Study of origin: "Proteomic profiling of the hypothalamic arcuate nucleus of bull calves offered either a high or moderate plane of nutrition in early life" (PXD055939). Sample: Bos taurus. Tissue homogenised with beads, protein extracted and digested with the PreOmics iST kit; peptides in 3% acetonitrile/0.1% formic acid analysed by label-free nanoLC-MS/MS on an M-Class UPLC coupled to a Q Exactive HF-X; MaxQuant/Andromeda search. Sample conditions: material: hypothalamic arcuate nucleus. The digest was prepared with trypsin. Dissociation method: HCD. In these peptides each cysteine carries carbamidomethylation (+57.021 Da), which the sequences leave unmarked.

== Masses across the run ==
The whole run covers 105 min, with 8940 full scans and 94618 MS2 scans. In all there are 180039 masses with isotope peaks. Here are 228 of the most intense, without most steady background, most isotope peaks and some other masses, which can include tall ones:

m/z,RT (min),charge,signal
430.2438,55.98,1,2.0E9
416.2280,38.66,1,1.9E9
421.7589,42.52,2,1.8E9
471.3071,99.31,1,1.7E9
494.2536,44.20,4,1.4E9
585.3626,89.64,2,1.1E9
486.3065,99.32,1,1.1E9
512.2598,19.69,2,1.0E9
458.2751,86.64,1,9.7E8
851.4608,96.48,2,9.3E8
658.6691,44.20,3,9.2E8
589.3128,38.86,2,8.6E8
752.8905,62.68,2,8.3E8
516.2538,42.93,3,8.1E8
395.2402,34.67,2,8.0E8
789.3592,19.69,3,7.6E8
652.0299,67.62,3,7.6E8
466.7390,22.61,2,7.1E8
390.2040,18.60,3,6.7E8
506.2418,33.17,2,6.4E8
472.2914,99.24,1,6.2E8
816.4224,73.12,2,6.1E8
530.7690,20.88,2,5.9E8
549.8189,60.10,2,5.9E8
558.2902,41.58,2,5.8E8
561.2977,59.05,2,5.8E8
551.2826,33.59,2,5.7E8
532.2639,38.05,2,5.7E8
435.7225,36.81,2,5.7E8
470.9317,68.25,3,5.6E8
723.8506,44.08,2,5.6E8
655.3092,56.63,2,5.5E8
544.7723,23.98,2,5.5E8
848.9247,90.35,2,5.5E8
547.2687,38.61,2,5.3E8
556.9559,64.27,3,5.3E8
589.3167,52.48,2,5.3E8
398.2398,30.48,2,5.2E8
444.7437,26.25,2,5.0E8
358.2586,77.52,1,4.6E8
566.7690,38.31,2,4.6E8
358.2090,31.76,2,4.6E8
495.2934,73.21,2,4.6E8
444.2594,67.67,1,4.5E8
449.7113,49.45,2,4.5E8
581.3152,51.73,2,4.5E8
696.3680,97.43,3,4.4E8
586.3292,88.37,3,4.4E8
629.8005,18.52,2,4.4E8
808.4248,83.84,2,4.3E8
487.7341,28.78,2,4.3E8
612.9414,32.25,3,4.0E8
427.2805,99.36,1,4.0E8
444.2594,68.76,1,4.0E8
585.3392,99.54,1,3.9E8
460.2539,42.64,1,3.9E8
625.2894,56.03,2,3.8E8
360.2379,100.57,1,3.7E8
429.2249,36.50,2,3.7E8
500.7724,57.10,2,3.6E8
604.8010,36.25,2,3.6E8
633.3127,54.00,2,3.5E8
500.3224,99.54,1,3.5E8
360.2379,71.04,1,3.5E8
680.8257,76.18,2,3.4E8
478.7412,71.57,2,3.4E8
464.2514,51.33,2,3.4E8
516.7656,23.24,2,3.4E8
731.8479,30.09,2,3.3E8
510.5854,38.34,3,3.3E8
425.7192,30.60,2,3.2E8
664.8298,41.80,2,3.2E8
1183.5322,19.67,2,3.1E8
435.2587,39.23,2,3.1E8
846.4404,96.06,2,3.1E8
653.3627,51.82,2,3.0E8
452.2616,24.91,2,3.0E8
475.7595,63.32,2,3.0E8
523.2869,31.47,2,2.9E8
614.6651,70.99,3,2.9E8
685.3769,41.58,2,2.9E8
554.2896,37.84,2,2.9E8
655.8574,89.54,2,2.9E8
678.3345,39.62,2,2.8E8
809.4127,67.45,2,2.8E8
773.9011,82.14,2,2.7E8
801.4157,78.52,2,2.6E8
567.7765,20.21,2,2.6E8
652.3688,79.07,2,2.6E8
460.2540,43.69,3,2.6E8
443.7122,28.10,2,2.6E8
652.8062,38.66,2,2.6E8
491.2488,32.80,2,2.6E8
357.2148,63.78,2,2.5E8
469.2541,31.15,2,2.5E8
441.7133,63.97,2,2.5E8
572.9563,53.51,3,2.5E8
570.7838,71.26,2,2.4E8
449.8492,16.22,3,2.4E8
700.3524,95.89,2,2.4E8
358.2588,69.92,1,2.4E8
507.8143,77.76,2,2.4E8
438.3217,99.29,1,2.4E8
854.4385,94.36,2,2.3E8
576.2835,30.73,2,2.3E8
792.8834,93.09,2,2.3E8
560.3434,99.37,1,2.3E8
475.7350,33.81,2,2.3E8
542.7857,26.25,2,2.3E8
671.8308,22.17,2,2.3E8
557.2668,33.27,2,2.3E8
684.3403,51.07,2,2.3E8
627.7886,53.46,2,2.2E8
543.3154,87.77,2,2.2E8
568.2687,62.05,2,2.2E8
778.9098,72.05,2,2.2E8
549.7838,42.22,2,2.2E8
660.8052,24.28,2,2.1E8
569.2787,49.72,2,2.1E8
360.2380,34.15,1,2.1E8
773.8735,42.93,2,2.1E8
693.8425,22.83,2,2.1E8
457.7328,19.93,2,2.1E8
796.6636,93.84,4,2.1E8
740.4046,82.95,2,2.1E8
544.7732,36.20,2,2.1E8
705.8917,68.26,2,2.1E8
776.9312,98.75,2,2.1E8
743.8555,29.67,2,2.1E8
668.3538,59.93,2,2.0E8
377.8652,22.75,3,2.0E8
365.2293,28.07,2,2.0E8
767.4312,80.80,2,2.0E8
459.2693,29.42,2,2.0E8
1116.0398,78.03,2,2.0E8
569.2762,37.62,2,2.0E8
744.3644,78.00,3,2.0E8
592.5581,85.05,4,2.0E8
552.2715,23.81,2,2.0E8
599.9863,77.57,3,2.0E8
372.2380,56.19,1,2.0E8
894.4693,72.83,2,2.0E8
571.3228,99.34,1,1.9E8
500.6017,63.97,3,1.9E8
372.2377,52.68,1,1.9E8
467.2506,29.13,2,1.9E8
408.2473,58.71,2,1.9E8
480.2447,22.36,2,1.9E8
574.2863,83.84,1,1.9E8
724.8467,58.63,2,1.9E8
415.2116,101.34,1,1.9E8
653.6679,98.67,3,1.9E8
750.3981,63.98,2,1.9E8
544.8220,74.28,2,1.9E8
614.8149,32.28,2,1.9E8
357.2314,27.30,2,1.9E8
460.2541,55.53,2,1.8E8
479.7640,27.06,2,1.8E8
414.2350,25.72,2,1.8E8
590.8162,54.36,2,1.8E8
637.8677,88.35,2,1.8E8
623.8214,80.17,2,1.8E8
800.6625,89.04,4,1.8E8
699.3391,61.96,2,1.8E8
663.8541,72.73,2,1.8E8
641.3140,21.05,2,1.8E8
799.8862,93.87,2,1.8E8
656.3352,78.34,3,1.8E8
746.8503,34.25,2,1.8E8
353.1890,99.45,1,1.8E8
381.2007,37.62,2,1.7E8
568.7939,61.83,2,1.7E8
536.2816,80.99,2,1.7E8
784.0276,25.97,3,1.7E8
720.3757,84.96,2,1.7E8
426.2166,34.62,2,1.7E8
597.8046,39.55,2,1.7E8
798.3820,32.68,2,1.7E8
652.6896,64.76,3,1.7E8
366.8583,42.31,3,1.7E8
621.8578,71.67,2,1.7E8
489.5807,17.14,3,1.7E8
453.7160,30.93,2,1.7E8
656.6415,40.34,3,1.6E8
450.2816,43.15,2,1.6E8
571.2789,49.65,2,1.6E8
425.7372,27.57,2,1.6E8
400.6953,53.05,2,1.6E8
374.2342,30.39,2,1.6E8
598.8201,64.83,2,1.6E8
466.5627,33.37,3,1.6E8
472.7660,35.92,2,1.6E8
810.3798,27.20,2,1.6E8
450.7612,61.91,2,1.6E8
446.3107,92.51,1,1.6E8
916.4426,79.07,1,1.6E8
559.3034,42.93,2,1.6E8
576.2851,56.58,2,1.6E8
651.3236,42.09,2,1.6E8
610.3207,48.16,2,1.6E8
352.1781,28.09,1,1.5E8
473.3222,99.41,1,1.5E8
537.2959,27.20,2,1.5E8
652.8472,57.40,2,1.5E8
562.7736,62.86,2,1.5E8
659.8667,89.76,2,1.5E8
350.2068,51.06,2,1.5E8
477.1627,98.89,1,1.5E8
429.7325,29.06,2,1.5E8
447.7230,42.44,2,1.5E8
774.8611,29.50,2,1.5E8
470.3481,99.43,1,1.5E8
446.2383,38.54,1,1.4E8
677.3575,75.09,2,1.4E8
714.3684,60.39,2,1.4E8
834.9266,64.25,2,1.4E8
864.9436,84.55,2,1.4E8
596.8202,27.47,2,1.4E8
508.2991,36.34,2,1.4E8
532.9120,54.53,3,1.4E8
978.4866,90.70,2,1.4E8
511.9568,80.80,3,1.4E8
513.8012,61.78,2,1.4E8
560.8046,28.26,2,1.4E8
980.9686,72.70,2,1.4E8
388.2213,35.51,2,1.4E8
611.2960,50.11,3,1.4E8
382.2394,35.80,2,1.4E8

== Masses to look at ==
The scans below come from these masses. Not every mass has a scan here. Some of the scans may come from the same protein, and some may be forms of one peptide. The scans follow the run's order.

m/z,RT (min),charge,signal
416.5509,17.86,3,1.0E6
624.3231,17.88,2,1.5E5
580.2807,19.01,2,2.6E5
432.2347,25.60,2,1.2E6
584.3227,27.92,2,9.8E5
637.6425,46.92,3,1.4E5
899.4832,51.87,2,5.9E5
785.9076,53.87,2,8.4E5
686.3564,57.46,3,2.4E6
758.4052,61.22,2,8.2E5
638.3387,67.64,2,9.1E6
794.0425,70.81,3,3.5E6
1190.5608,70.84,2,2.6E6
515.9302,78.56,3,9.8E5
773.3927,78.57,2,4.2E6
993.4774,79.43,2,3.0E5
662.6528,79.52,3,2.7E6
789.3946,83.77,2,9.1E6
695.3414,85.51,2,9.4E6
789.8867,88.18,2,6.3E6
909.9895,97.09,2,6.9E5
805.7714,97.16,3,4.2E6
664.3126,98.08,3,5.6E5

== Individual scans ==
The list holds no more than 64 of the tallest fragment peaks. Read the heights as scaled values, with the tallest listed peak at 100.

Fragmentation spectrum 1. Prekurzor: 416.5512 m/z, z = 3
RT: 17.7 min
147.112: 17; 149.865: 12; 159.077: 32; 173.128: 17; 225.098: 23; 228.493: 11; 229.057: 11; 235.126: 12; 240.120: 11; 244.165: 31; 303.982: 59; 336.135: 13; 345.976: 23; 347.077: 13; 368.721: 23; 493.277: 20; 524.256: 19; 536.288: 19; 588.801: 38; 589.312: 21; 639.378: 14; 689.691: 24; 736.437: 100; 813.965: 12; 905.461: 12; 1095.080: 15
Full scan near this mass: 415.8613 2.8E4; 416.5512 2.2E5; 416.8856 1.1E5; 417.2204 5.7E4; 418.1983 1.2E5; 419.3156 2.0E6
Candidates, best first:
  ASESHPPVAQPK (prob. 0.99)
Protein: Coiled-coil and C2 domain-containing protein 1A (CC2D1A, A0AAA9S628)
Peak identities: 736.437 = y7, 588.801 = y11(2+), 159.077 = b2, 244.165 = y2, 225.098 = int. SH, 368.721 = y7(2+), 493.277 = int. PPVAQ, 536.288 = y10-18(2+), 147.112 = y1, 639.378 = y6

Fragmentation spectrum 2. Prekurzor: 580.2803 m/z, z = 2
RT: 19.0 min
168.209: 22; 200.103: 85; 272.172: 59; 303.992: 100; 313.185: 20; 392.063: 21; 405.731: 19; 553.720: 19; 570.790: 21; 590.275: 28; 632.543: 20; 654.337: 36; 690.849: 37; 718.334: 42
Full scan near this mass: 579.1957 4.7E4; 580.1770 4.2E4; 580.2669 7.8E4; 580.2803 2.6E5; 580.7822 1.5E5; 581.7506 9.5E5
Candidates, best first:
  AQLEQGGPGM(+15.99)R (prob. 0.90)
Protein: Coiled-coil and C2 domain-containing protein 1A (CC2D1A, A0AAA9S628)
Peak identities: 200.103 = b2, 718.334 = y7, 590.275 = y6, 313.185 = b3

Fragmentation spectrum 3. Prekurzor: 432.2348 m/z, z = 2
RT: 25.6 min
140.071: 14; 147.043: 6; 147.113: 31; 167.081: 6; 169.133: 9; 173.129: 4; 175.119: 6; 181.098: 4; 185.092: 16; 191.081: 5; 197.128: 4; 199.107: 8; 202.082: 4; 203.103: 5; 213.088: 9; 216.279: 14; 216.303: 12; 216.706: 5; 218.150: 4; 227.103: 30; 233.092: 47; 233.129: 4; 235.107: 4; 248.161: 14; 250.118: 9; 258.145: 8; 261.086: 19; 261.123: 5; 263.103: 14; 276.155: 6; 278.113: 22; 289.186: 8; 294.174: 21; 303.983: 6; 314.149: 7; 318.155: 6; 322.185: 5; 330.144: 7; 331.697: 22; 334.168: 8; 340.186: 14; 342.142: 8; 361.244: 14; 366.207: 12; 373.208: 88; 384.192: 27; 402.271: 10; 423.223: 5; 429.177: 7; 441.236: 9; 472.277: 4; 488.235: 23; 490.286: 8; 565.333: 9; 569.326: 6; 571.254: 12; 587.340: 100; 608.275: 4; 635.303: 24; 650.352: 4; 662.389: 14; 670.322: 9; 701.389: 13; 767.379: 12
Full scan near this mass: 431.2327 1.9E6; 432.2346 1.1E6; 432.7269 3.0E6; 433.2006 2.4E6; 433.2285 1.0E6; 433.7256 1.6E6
Candidates, best first:
  GGSPYIAAK (prob. 0.90)
Protein: Mitochondrial import inner membrane translocase subunit TIM14 (DNAJC19, Q3ZBN8)
Peak identities: 147.113 = y1, 331.697 = y6(2+), 662.389 = y6, 366.207 = y7-18(2+), 402.271 = y4, 565.333 = y5, 289.186 = y3, 202.082 = b3, 218.150 = y2

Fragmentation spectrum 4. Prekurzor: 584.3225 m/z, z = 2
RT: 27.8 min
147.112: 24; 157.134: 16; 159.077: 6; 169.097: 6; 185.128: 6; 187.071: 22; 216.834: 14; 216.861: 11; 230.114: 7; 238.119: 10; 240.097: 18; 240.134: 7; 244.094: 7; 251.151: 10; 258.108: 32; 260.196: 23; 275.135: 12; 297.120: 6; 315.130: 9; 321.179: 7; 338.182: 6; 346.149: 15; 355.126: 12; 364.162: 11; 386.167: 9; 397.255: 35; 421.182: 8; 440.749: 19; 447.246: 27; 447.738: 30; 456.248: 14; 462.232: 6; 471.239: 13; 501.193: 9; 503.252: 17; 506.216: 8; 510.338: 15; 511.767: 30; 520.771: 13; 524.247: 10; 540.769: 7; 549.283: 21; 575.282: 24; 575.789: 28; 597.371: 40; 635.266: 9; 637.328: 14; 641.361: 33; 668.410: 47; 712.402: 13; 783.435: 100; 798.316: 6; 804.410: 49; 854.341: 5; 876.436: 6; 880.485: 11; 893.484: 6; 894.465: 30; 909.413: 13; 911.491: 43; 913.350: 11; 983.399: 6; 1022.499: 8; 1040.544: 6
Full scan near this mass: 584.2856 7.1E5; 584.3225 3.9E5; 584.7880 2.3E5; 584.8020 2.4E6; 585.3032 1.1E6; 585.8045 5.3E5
Candidates, best first:
  LSSPAAPTAQPK (prob. 0.90)
Protein: Coiled-coil and C2 domain-containing protein 1A (CC2D1A, A0AAA9S628)
Peak identities: 783.435 = y8, 641.361 = y6, 147.112 = y1, 440.749 = y9(2+), 456.248 = b5, 712.402 = y7, 880.485 = y9, 321.179 = y6(2+), 240.134 = int. PAA
Probably mixed in: AGEQDASIHLK (2+, m/z 584.80): 258.108 = b3, 260.196 = y2, 386.167 = b4, 397.255 = y3, 501.193 = b5, 510.338 = y4, 597.371 = y5, 668.410 = y6, 911.491 = y8

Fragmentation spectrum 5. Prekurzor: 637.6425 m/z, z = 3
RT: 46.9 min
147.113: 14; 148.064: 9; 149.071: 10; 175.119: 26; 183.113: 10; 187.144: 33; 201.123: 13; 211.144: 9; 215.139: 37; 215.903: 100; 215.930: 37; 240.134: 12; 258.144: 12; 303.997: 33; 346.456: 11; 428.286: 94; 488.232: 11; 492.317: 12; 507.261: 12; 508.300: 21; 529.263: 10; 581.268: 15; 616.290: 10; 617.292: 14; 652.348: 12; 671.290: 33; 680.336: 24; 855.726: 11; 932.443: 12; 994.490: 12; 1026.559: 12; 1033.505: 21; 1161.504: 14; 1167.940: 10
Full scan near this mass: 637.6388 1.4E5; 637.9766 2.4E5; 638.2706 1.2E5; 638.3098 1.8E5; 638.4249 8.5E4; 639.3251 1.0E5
Candidates, best first: unknown

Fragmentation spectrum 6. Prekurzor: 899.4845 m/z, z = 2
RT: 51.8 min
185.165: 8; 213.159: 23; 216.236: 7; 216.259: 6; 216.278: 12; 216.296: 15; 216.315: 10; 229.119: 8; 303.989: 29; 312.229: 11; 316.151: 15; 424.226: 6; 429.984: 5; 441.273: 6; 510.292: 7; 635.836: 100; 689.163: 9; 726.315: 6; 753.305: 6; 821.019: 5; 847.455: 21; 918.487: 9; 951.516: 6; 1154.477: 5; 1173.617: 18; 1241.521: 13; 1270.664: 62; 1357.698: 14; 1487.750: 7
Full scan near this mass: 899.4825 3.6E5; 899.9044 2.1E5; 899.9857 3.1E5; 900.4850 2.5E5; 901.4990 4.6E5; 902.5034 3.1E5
Candidates, best first:
  VIVESPPSAAPSSSLASAK (prob. 0.90)
Protein: Coiled-coil and C2 domain-containing protein 1A (CC2D1A, A0AAA9S628)
Peak identities: 635.836 = y14(2+), 1270.664 = y14, 213.159 = b2, 847.455 = y9, 1173.617 = y13, 316.151 = int. VES, 1357.698 = y15, 312.229 = b3, 918.487 = y10, 185.165 = a2, 229.119 = int. VE, 510.292 = b5-18, 441.273 = b4, 951.516 = b10, 424.226 = y9(2+)

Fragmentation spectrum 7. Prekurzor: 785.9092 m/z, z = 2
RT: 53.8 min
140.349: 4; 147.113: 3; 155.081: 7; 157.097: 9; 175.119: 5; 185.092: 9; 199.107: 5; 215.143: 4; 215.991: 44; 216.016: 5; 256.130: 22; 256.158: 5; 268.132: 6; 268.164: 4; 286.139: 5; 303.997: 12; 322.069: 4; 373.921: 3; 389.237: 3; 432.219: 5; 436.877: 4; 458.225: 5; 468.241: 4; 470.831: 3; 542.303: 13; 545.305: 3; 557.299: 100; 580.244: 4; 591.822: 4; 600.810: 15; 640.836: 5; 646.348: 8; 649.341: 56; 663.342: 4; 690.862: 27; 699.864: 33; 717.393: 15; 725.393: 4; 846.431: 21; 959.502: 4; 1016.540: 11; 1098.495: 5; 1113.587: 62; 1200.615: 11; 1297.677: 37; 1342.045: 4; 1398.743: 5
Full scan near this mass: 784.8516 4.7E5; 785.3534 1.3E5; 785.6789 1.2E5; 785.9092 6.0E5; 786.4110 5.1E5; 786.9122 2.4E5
Candidates, best first:
  ATTPSPGLEATLQER (prob. 0.99)
Protein: Coiled-coil and C2 domain-containing protein 1A (CC2D1A, A0AAA9S628)
Peak identities: 557.299 = y10(2+), 1113.587 = y10, 649.341 = y12(2+), 1297.677 = y12, 699.864 = y13(2+), 690.862 = y13-18(2+), 256.130 = b3-18, 846.431 = y7, 717.393 = y6, 600.810 = y11(2+), 1016.540 = y9, 1200.615 = y11, 185.092 = int. PS, 157.097 = int. PS-28, 646.348 = y5, 155.081 = b2-18, 175.119 = y1, 458.225 = b5, 199.107 = int. TP, 432.219 = y3, 286.139 = int. TPS, 1398.743 = y13, 640.836 = y12-17(2+), 468.241 = int. PGLEA, 268.164 = int. PGL, 959.502 = y8, 725.393 = b8, 545.305 = y4

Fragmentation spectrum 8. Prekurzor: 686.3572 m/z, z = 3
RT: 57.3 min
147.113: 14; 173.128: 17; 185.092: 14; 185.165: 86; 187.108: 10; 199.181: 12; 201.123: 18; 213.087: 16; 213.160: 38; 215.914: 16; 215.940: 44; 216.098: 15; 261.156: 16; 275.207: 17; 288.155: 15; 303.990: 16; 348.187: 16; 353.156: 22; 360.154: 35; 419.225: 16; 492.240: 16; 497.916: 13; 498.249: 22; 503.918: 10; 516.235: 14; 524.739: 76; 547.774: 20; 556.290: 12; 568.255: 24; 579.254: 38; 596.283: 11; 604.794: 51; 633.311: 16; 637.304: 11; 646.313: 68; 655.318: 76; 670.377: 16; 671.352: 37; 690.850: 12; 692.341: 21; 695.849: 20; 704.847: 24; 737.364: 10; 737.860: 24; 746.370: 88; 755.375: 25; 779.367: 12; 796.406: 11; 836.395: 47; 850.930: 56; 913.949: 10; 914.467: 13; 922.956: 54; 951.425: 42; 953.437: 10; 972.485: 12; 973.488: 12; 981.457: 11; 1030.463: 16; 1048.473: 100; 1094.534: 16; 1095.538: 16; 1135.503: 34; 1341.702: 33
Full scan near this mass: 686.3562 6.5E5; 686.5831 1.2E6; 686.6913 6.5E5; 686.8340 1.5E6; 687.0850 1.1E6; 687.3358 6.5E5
Candidates, best first:
  IVGSPFDPTTEQGPQIDKK (prob. 0.90)
Protein: Aldehyde dehydrogenase 1 family member A2 (ALDH1A2, G3X6U1)
Peak identities: 185.165 = a2, 850.930 = y15(2+), 922.956 = y17(2+), 213.160 = b2, 671.352 = y12(2+), 360.154 = int. PFD, 1341.702 = y12, 275.207 = y2, 147.113 = y1, 914.467 = b9, 972.485 = y18(2+), 187.108 = y3-17(2+), 913.949 = y17-18(2+)
Probably mixed in: TNHIGHTGYLNTVTVSPDGSLCASGGK (4+, m/z 686.58): 216.098 = b2, 261.156 = y3, 348.187 = y4, 353.156 = b3, 419.225 = y5, 579.254 = y6, 692.341 = y7, 779.367 = y8, 836.395 = y9, 951.425 = y10, 981.457 = b9, 1048.473 = y11, 1094.534 = b10, 1135.503 = y12

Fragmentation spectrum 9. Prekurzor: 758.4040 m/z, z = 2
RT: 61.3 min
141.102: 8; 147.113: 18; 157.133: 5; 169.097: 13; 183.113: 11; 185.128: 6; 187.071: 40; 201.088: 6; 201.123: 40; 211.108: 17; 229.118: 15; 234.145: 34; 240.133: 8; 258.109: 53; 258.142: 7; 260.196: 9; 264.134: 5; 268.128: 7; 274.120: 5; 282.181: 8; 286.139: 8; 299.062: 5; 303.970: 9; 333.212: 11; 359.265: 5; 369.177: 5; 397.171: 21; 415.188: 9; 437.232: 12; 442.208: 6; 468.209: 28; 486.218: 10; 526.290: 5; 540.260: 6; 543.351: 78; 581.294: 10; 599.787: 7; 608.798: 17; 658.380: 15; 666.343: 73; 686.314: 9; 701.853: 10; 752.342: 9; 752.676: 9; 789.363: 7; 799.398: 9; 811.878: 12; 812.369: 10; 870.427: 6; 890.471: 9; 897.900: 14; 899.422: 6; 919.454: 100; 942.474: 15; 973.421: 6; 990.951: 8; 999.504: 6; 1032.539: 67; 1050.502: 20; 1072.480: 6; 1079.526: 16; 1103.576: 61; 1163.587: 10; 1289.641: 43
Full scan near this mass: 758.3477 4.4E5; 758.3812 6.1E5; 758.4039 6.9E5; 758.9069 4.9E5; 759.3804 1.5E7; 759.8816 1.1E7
Candidates, best first:
  IAPALCCGNTVVIK (prob. 0.95)
  LAPALCCGNTVVLK (prob. 0.05)
Leucine and isoleucine cannot be told apart here.
Protein: Aldehyde dehydrogenase 1 family member A2 (ALDH1A2, G3X6U1)
Peak identities under the best match: 666.343 = y12(2+), 1050.502 = y9, 147.113 = y1, 437.232 = y8-17(2+), 1163.587 = y10, 701.853 = y13(2+), 890.471 = y8, 260.196 = y2, 282.181 = b3, 185.128 = b2, 359.265 = y3, 157.133 = a2

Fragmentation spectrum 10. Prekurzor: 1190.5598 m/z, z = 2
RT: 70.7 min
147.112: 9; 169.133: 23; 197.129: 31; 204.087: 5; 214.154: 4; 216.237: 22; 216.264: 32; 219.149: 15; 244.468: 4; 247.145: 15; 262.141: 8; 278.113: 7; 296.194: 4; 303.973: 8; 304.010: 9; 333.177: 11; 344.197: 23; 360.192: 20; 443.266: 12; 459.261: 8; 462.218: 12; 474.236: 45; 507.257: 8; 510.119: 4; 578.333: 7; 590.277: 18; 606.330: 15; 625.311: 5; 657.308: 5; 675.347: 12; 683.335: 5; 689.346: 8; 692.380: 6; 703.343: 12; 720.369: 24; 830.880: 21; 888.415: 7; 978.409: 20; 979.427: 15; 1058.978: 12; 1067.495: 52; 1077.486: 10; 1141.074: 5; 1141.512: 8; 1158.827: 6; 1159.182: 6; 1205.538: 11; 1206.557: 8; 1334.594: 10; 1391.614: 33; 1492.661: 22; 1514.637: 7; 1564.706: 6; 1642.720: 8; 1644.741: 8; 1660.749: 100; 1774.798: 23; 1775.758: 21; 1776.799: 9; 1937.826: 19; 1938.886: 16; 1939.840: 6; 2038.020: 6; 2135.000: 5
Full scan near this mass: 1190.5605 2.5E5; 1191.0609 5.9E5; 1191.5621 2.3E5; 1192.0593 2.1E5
Candidates, best first:
  VFPVYNPATGEQVCEVQEADK (prob. 0.99)
Protein: Aldehyde dehydrogenase 1 family member A2 (ALDH1A2, G3X6U1)
Peak identities: 1660.749 = y15, 1067.495 = y19(2+), 474.236 = int. PVYN, 1391.614 = y12, 197.129 = int. PV, 720.369 = b6, 1774.798 = y16, 169.133 = int. PV-28, 344.197 = b3, 1492.661 = y13, 830.880 = y15(2+), 360.192 = int. PVY, 978.409 = y8, 1937.826 = y17, 590.277 = y5, 247.145 = b2, 219.149 = a2, 606.330 = b5, 443.266 = b4, 1058.978 = y19-17(2+), 703.343 = b6-17, 462.218 = y4, 333.177 = y3, 1205.538 = y10, 1077.486 = y9, 1334.594 = y11, 147.112 = y1, 689.346 = y6, 1642.720 = y15-18, 507.257 = int. FPVY, 262.141 = y2, 578.333 = a5, 278.113 = int. YN, 692.380 = a6

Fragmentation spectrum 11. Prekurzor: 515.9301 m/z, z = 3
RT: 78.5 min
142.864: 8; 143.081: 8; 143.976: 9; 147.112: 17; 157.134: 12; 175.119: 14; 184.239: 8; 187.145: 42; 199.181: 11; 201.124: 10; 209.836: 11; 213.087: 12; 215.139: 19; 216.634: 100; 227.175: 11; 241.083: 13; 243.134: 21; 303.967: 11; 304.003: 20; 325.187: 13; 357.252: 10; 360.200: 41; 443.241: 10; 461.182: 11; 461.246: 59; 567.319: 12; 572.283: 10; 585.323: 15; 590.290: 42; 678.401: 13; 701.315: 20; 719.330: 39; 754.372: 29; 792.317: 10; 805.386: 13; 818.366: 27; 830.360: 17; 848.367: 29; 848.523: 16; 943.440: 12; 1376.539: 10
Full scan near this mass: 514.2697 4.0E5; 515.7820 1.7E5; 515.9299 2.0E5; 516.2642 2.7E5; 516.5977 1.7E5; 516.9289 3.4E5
Candidates, best first:
  AALESLIEEETGQR (prob. 0.99)
Protein: Progonadoliberin (GNRH1, Q0VBW7)
Peak identities: 461.246 = y4, 590.290 = y5, 360.200 = y3, 719.330 = y6, 848.367 = y7, 243.134 = int. LE, 701.315 = y6-18, 215.139 = int. LE-28, 830.360 = y7-18, 585.323 = b6, 175.119 = y1, 943.440 = y8-18, 567.319 = b6-18, 227.175 = int. LI, 199.181 = int. LI-28, 572.283 = y5-18, 201.124 = int. SL, 443.241 = y4-18, 143.081 = b2

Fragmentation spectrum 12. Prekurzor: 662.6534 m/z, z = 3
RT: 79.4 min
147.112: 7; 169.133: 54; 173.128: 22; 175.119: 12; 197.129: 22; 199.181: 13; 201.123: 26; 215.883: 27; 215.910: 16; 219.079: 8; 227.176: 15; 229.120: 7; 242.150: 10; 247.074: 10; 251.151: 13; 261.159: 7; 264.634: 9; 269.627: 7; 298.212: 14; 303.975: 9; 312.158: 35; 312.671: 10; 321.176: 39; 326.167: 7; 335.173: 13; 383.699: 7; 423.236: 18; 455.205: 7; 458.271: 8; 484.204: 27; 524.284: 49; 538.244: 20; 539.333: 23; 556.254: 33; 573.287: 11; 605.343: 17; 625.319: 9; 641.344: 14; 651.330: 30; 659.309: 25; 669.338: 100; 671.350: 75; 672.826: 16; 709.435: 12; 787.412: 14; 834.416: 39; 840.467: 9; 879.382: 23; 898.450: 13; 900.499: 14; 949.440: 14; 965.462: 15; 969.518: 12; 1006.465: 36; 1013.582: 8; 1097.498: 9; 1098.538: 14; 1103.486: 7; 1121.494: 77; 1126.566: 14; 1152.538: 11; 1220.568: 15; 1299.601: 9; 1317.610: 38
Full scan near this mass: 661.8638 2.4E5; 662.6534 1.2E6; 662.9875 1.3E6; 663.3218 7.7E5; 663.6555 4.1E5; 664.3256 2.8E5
Candidates, best first:
  IHGM(+15.99)TIPVDGDYFTFTR (prob. 0.99)
Protein: Aldehyde dehydrogenase 1 family member A2 (ALDH1A2, G3X6U1)
Peak identities: 669.338 = b6, 1121.494 = y9, 671.350 = y5, 169.133 = int. PV-28, 524.284 = y4, 834.416 = y6, 1317.610 = y11, 1006.465 = y8, 556.254 = b5, 651.330 = b6-18, 484.204 = int. PVDGD, 659.309 = y11(2+), 197.129 = int. PV, 538.244 = b5-18, 423.236 = y3, 605.343 = b6-64, 1220.568 = y10, 641.344 = a6, 949.440 = y7, 251.151 = b2, 335.173 = b6(2+), 175.119 = y1, 1152.538 = b11, 1299.601 = y11-18, 269.627 = b5-18(2+), 1103.486 = y9-18, 326.167 = b6-18(2+), 383.699 = b7(2+), 455.205 = b4
Probably mixed in: AVAALLTIPEAEK (2+, m/z 663.39): 147.112 = y1, 242.150 = b3, 573.287 = y5, 900.499 = y8, 1013.582 = y9

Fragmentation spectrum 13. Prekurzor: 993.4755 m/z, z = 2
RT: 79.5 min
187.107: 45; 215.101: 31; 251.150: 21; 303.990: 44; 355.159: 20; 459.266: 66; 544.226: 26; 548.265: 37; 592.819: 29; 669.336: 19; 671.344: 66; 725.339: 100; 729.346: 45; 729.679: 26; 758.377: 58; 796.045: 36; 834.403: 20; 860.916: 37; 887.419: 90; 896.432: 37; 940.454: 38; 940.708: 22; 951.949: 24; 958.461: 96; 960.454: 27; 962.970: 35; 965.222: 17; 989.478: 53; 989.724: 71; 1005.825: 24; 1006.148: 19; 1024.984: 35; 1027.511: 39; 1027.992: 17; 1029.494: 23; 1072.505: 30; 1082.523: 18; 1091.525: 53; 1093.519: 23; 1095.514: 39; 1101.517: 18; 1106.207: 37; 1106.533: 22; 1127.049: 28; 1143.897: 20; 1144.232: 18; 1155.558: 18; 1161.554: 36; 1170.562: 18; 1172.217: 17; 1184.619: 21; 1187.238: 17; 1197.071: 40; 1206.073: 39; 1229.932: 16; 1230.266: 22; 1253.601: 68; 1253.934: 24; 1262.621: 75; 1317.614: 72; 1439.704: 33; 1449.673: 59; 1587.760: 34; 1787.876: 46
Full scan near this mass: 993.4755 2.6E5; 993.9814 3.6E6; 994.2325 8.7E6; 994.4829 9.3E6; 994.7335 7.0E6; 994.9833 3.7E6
The same neutral mass as scan 12, at another charge and at about the same time. The peaks in common include scan 12's b2, b6, y5, y6 and y11.
Candidates, best first:
  IHGM(+15.99)TIPVDGDYFTFTR (prob. 0.90)
Protein: Aldehyde dehydrogenase 1 family member A2 (ALDH1A2, G3X6U1)
Peak identities: 1317.614 = y11, 671.344 = y5, 251.150 = b2, 834.403 = y6, 669.336 = b6

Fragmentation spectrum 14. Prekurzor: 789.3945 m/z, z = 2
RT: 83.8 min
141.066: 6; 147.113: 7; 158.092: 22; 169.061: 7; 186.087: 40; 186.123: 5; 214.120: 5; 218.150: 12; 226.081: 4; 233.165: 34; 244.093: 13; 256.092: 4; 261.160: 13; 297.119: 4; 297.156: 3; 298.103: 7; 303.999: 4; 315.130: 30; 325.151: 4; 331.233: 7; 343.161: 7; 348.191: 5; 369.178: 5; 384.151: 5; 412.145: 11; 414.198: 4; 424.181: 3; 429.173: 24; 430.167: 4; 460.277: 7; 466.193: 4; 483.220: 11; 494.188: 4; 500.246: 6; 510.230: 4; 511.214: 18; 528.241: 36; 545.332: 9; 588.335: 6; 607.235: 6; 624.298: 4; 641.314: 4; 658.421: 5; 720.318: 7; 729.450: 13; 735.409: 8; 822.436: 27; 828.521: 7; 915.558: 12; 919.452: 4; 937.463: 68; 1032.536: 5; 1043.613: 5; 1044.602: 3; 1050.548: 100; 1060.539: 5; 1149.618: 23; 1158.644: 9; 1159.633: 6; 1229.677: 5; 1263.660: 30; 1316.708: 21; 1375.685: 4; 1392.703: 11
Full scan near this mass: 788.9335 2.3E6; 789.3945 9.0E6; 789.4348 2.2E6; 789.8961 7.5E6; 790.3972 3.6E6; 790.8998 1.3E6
Candidates, best first:
  NAENVIDSFQEIAK (prob. 0.99)
Protein: Progonadoliberin (GNRH1, Q0VBW7)
Peak identities: 1050.548 = y9, 937.463 = y8, 186.087 = b2, 528.241 = b5, 1263.660 = y11, 315.130 = b3, 822.436 = y7, 429.173 = b4, 1149.618 = y10, 158.092 = a2, 511.214 = b5-17, 244.093 = int. EN, 218.150 = y2, 1392.703 = y12, 412.145 = b4-17, 735.409 = y6, 331.233 = y3, 298.103 = b3-17, 147.113 = y1, 460.277 = y4, 169.061 = b2-17, 343.161 = int. ENV, 500.246 = a5, 588.335 = y5, 214.120 = int. NV, 1032.536 = y9-18, 186.123 = int. NV-28, 325.151 = int. ENV-18, 624.298 = b6-17, 226.081 = int. EN-18, 510.230 = b5-18, 1375.685 = y12-17, 297.119 = b3-18, 919.452 = y8-18, 414.198 = int. AENV
Probably mixed in: FISADQSVALGELVK (2+, m/z 788.93): 261.160 = b2, 348.191 = b3, 545.332 = y5, 729.450 = y7, 828.521 = y8, 915.558 = y9, 1043.613 = y10, 1158.644 = y11, 1229.677 = y12, 1316.708 = y13

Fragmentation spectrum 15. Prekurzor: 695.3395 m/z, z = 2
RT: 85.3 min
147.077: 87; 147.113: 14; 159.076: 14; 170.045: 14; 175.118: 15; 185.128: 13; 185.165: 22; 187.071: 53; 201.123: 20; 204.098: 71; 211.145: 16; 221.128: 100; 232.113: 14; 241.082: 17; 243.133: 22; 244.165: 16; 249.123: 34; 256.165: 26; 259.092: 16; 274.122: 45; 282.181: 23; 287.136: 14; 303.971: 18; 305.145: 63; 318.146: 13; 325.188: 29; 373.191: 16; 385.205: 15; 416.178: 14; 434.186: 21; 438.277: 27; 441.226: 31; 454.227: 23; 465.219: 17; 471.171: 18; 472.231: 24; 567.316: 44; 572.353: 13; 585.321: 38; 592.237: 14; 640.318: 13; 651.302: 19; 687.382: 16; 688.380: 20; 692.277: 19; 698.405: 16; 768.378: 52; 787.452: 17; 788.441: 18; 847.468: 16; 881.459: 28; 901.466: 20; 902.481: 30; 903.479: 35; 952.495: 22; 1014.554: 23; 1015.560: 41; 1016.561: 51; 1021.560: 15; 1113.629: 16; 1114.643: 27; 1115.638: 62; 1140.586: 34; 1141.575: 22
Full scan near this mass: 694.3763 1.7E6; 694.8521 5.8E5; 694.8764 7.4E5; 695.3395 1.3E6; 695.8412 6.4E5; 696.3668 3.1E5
Against scan 11, this peptide measures about 156.10 Da lighter. Recurring here: scan 11's b6. Shifted by that mass: scan 11's y3 to 204.098 (y2 here), y4 to 305.145 (y3 here), y5 to 434.186 (y4 here), y7 to 692.277 (y6 here).
Candidates, best first:
  AALESLIEEETGQ (prob. 0.99)
Protein: Progonadoliberin (GNRH1, Q0VBW7)
Peak identities: 147.077 = y1, 204.098 = y2, 305.145 = y3, 187.071 = y2-17, 567.316 = b6-18, 585.321 = b6, 256.165 = b3, 454.227 = b5-18, 434.186 = y4, 692.277 = y6, 698.405 = b7, 385.205 = b4, 287.136 = y3-18, 416.178 = y4-18

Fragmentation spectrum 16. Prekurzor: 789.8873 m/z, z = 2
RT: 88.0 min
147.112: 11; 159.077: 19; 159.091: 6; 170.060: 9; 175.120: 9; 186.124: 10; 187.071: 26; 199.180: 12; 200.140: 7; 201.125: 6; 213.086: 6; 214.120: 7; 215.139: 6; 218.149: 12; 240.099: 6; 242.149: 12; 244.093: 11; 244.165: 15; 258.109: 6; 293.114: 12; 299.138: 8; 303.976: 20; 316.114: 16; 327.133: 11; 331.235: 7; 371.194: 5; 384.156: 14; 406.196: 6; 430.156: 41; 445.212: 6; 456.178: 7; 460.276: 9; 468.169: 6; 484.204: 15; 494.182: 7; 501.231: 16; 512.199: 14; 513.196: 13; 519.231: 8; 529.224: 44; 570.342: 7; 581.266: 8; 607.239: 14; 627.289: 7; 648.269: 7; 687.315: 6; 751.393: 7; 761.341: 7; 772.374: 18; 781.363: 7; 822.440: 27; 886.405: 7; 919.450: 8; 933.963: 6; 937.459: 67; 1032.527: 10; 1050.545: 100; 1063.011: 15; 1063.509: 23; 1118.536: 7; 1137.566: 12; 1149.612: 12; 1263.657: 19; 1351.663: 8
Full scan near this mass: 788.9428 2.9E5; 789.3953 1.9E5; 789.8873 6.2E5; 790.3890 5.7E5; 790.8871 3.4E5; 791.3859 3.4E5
Relative to scan 14, the neutral mass is about 0.99 Da heavier. Recurring here: scan 14's y2, y3, y4, y7, y8, y9, y10 and y11. Moved by the same mass: scan 14's b2 to 187.071, b3 to 316.114, b4 to 430.156, b5 to 529.224.
Candidates, best first:
  N(+0.98)AENVIDSFQEIAK (prob. 0.98)
Protein: Progonadoliberin (GNRH1, Q0VBW7)
Peak identities: 1050.545 = y9, 937.459 = y8, 529.224 = b5, 430.156 = b4, 822.440 = y7, 187.071 = b2, 1263.657 = y11, 159.077 = a2, 501.231 = a5, 316.114 = b3, 512.199 = b5-17, 1149.612 = y10, 218.149 = y2, 147.112 = y1, 244.093 = int. EN, 1032.527 = y9-18, 186.124 = int. NV-28, 460.276 = y4, 919.450 = y8-18, 214.120 = int. NV, 331.235 = y3, 200.140 = y2-18, 201.125 = y2-17, 258.109 = int. QE, 240.099 = int. QE-18, 371.194 = int. QEI

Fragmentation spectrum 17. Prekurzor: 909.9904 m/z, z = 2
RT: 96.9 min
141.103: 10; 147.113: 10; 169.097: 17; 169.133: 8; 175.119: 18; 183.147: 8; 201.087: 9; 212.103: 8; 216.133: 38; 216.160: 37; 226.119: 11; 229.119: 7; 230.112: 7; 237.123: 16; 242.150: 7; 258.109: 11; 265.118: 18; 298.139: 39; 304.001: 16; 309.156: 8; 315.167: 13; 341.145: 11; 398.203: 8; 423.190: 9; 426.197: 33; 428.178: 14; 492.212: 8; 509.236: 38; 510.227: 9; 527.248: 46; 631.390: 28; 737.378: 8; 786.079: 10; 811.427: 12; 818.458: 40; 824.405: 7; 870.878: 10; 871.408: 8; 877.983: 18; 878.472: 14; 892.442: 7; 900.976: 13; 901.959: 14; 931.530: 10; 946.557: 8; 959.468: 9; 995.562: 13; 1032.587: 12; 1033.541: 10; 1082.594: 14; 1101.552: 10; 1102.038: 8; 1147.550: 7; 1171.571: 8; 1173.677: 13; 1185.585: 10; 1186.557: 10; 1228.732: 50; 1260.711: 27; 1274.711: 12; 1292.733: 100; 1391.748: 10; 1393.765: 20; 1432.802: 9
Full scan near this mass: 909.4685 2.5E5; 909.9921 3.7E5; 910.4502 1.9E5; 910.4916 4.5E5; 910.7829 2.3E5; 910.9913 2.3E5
Candidates, best first:
  PAEQTPLSALYM(+15.99)GALIK (prob. 0.99)
Protein: Aldehyde dehydrogenase 1 family member A2 (ALDH1A2, G3X6U1)
Peak identities: 1292.733 = y12, 1228.732 = y12-64, 527.248 = b5, 298.139 = b3, 509.236 = b5-18, 426.197 = b4, 1393.765 = y13, 877.983 = prec-64(2+), 169.097 = b2, 1082.594 = y10, 995.562 = y9, 900.976 = prec-18(2+), 1274.711 = y12-18, 811.427 = y7, 141.103 = a2, 147.113 = y1, 510.227 = b5-17, 737.378 = b7, 398.203 = a4, 824.405 = b8, 242.150 = int. GAL

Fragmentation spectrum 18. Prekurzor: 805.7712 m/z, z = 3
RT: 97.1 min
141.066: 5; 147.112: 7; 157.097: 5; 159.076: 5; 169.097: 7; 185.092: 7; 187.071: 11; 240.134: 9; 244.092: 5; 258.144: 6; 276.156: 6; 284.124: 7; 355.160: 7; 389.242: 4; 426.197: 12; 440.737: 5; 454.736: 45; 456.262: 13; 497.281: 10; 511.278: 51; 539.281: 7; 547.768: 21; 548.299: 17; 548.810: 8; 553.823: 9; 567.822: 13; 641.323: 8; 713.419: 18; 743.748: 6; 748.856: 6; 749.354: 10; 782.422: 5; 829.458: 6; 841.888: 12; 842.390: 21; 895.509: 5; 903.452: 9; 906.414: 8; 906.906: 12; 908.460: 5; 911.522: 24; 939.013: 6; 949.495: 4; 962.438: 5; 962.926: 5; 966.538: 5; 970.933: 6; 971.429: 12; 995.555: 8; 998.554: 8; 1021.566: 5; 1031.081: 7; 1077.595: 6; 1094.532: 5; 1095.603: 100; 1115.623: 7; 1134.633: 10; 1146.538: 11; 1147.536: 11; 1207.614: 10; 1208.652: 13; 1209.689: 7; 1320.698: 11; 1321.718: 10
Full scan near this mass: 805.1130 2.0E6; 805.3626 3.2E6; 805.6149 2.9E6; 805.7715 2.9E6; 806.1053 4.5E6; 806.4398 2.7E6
Candidates, best first:
  ADPAALM(+15.99)ASLHLLPSPTPNLEIK (prob. 0.95)
Protein: Aldehyde dehydrogenase 1 family member A2 (ALDH1A2, G3X6U1)
Peak identities: 1095.603 = y10, 911.522 = y8, 547.768 = b11(2+), 713.419 = y6, 548.299 = y10(2+), 456.262 = y8(2+), 426.197 = b5, 187.071 = b2, 1320.698 = b13, 1207.614 = b12, 240.134 = int. PAA, 998.554 = y9, 995.555 = y18(2+), 169.097 = int. PA, 147.112 = y1, 1031.081 = y19(2+), 185.092 = int. PS, 355.160 = b4, 539.281 = b6, 284.124 = b3, 1077.595 = y10-18, 939.013 = y17(2+), 743.748 = y21(3+), 1094.532 = b11, 159.076 = a2, 157.097 = int. PS-28, 389.242 = y3

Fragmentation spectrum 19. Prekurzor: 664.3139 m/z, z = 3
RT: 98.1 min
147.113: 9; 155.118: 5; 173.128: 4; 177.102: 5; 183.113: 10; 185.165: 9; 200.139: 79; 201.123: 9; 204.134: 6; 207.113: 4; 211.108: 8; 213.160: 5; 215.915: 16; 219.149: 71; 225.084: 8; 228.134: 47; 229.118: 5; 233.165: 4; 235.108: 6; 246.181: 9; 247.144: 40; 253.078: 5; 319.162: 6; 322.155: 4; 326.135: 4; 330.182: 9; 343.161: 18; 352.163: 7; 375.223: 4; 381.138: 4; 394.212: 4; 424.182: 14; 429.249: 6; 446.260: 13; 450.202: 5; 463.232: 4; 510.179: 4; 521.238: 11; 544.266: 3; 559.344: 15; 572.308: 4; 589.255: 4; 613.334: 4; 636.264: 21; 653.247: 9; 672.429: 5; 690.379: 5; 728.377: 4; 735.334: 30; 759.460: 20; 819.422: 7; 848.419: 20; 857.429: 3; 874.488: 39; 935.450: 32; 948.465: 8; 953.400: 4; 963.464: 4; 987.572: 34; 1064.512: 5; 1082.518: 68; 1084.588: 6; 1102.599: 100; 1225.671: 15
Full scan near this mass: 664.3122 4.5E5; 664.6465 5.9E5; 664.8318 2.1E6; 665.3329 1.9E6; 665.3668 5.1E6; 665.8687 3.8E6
Candidates, best first:
  GFFIEPTVFSNVTDDM(+15.99)R (prob. 0.50)
Protein: Aldehyde dehydrogenase 1 family member A2 (ALDH1A2, G3X6U1), if the peptide is right
Peak identities: 653.247 = y5, 352.163 = b3, 177.102 = a2, 589.255 = y5-64, 322.155 = y2, 953.400 = y8

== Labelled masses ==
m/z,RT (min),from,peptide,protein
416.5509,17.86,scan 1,ASESHPPVAQPK,CC2D1A
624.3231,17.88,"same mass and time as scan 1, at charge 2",ASESHPPVAQPK,CC2D1A
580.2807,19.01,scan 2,AQLEQGGPGM(+15.99)R,CC2D1A
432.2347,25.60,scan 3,GGSPYIAAK,DNAJC19
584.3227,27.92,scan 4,LSSPAAPTAQPK,CC2D1A
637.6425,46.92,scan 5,no label,-
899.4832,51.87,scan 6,VIVESPPSAAPSSSLASAK,CC2D1A
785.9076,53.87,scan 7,ATTPSPGLEATLQER,CC2D1A
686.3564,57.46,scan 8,IVGSPFDPTTEQGPQIDKK,ALDH1A2
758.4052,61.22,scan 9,IAPALCCGNTVVIK,ALDH1A2
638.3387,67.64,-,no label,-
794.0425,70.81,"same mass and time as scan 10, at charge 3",VFPVYNPATGEQVCEVQEADK,ALDH1A2
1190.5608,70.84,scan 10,VFPVYNPATGEQVCEVQEADK,ALDH1A2
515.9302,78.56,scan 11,AALESLIEEETGQR,GNRH1
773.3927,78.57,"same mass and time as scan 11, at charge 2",AALESLIEEETGQR,GNRH1
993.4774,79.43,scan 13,IHGM(+15.99)TIPVDGDYFTFTR,ALDH1A2
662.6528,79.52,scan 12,IHGM(+15.99)TIPVDGDYFTFTR,ALDH1A2
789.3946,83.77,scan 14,NAENVIDSFQEIAK,GNRH1
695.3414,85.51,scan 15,AALESLIEEETGQ,GNRH1
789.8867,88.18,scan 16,N(+0.98)AENVIDSFQEIAK,GNRH1
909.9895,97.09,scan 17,PAEQTPLSALYM(+15.99)GALIK,ALDH1A2
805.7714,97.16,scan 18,ADPAALM(+15.99)ASLHLLPSPTPNLEIK,ALDH1A2
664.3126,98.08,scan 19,GFFIEPTVFSNVTDDM(+15.99)R (only a guess),"ALDH1A2, if the peptide is right"

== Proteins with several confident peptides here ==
- Scans 1, 2, 4, 6 and 7: 5 peptides of Coiled-coil and C2 domain-containing protein 1A (CC2D1A, A0AAA9S628). These scans cover residues 117-143, 226-244, 483-494 and 922-932 of its 981 residues.
- Scans 8, 9, 10, 12, 13, 17 and 18: 6 peptides of Aldehyde dehydrogenase 1 family member A2 (ALDH1A2, G3X6U1). These scans cover residues 14-36, 54-74, 157-173, 197-227 and 348-366 of its 518 residues. Scan 19 may belong here too.
- Scans 11, 14, 15 and 16: 3 peptides of Progonadoliberin (GNRH1, Q0VBW7). These scans cover residues 37-50 and 77-90 of its 92 residues.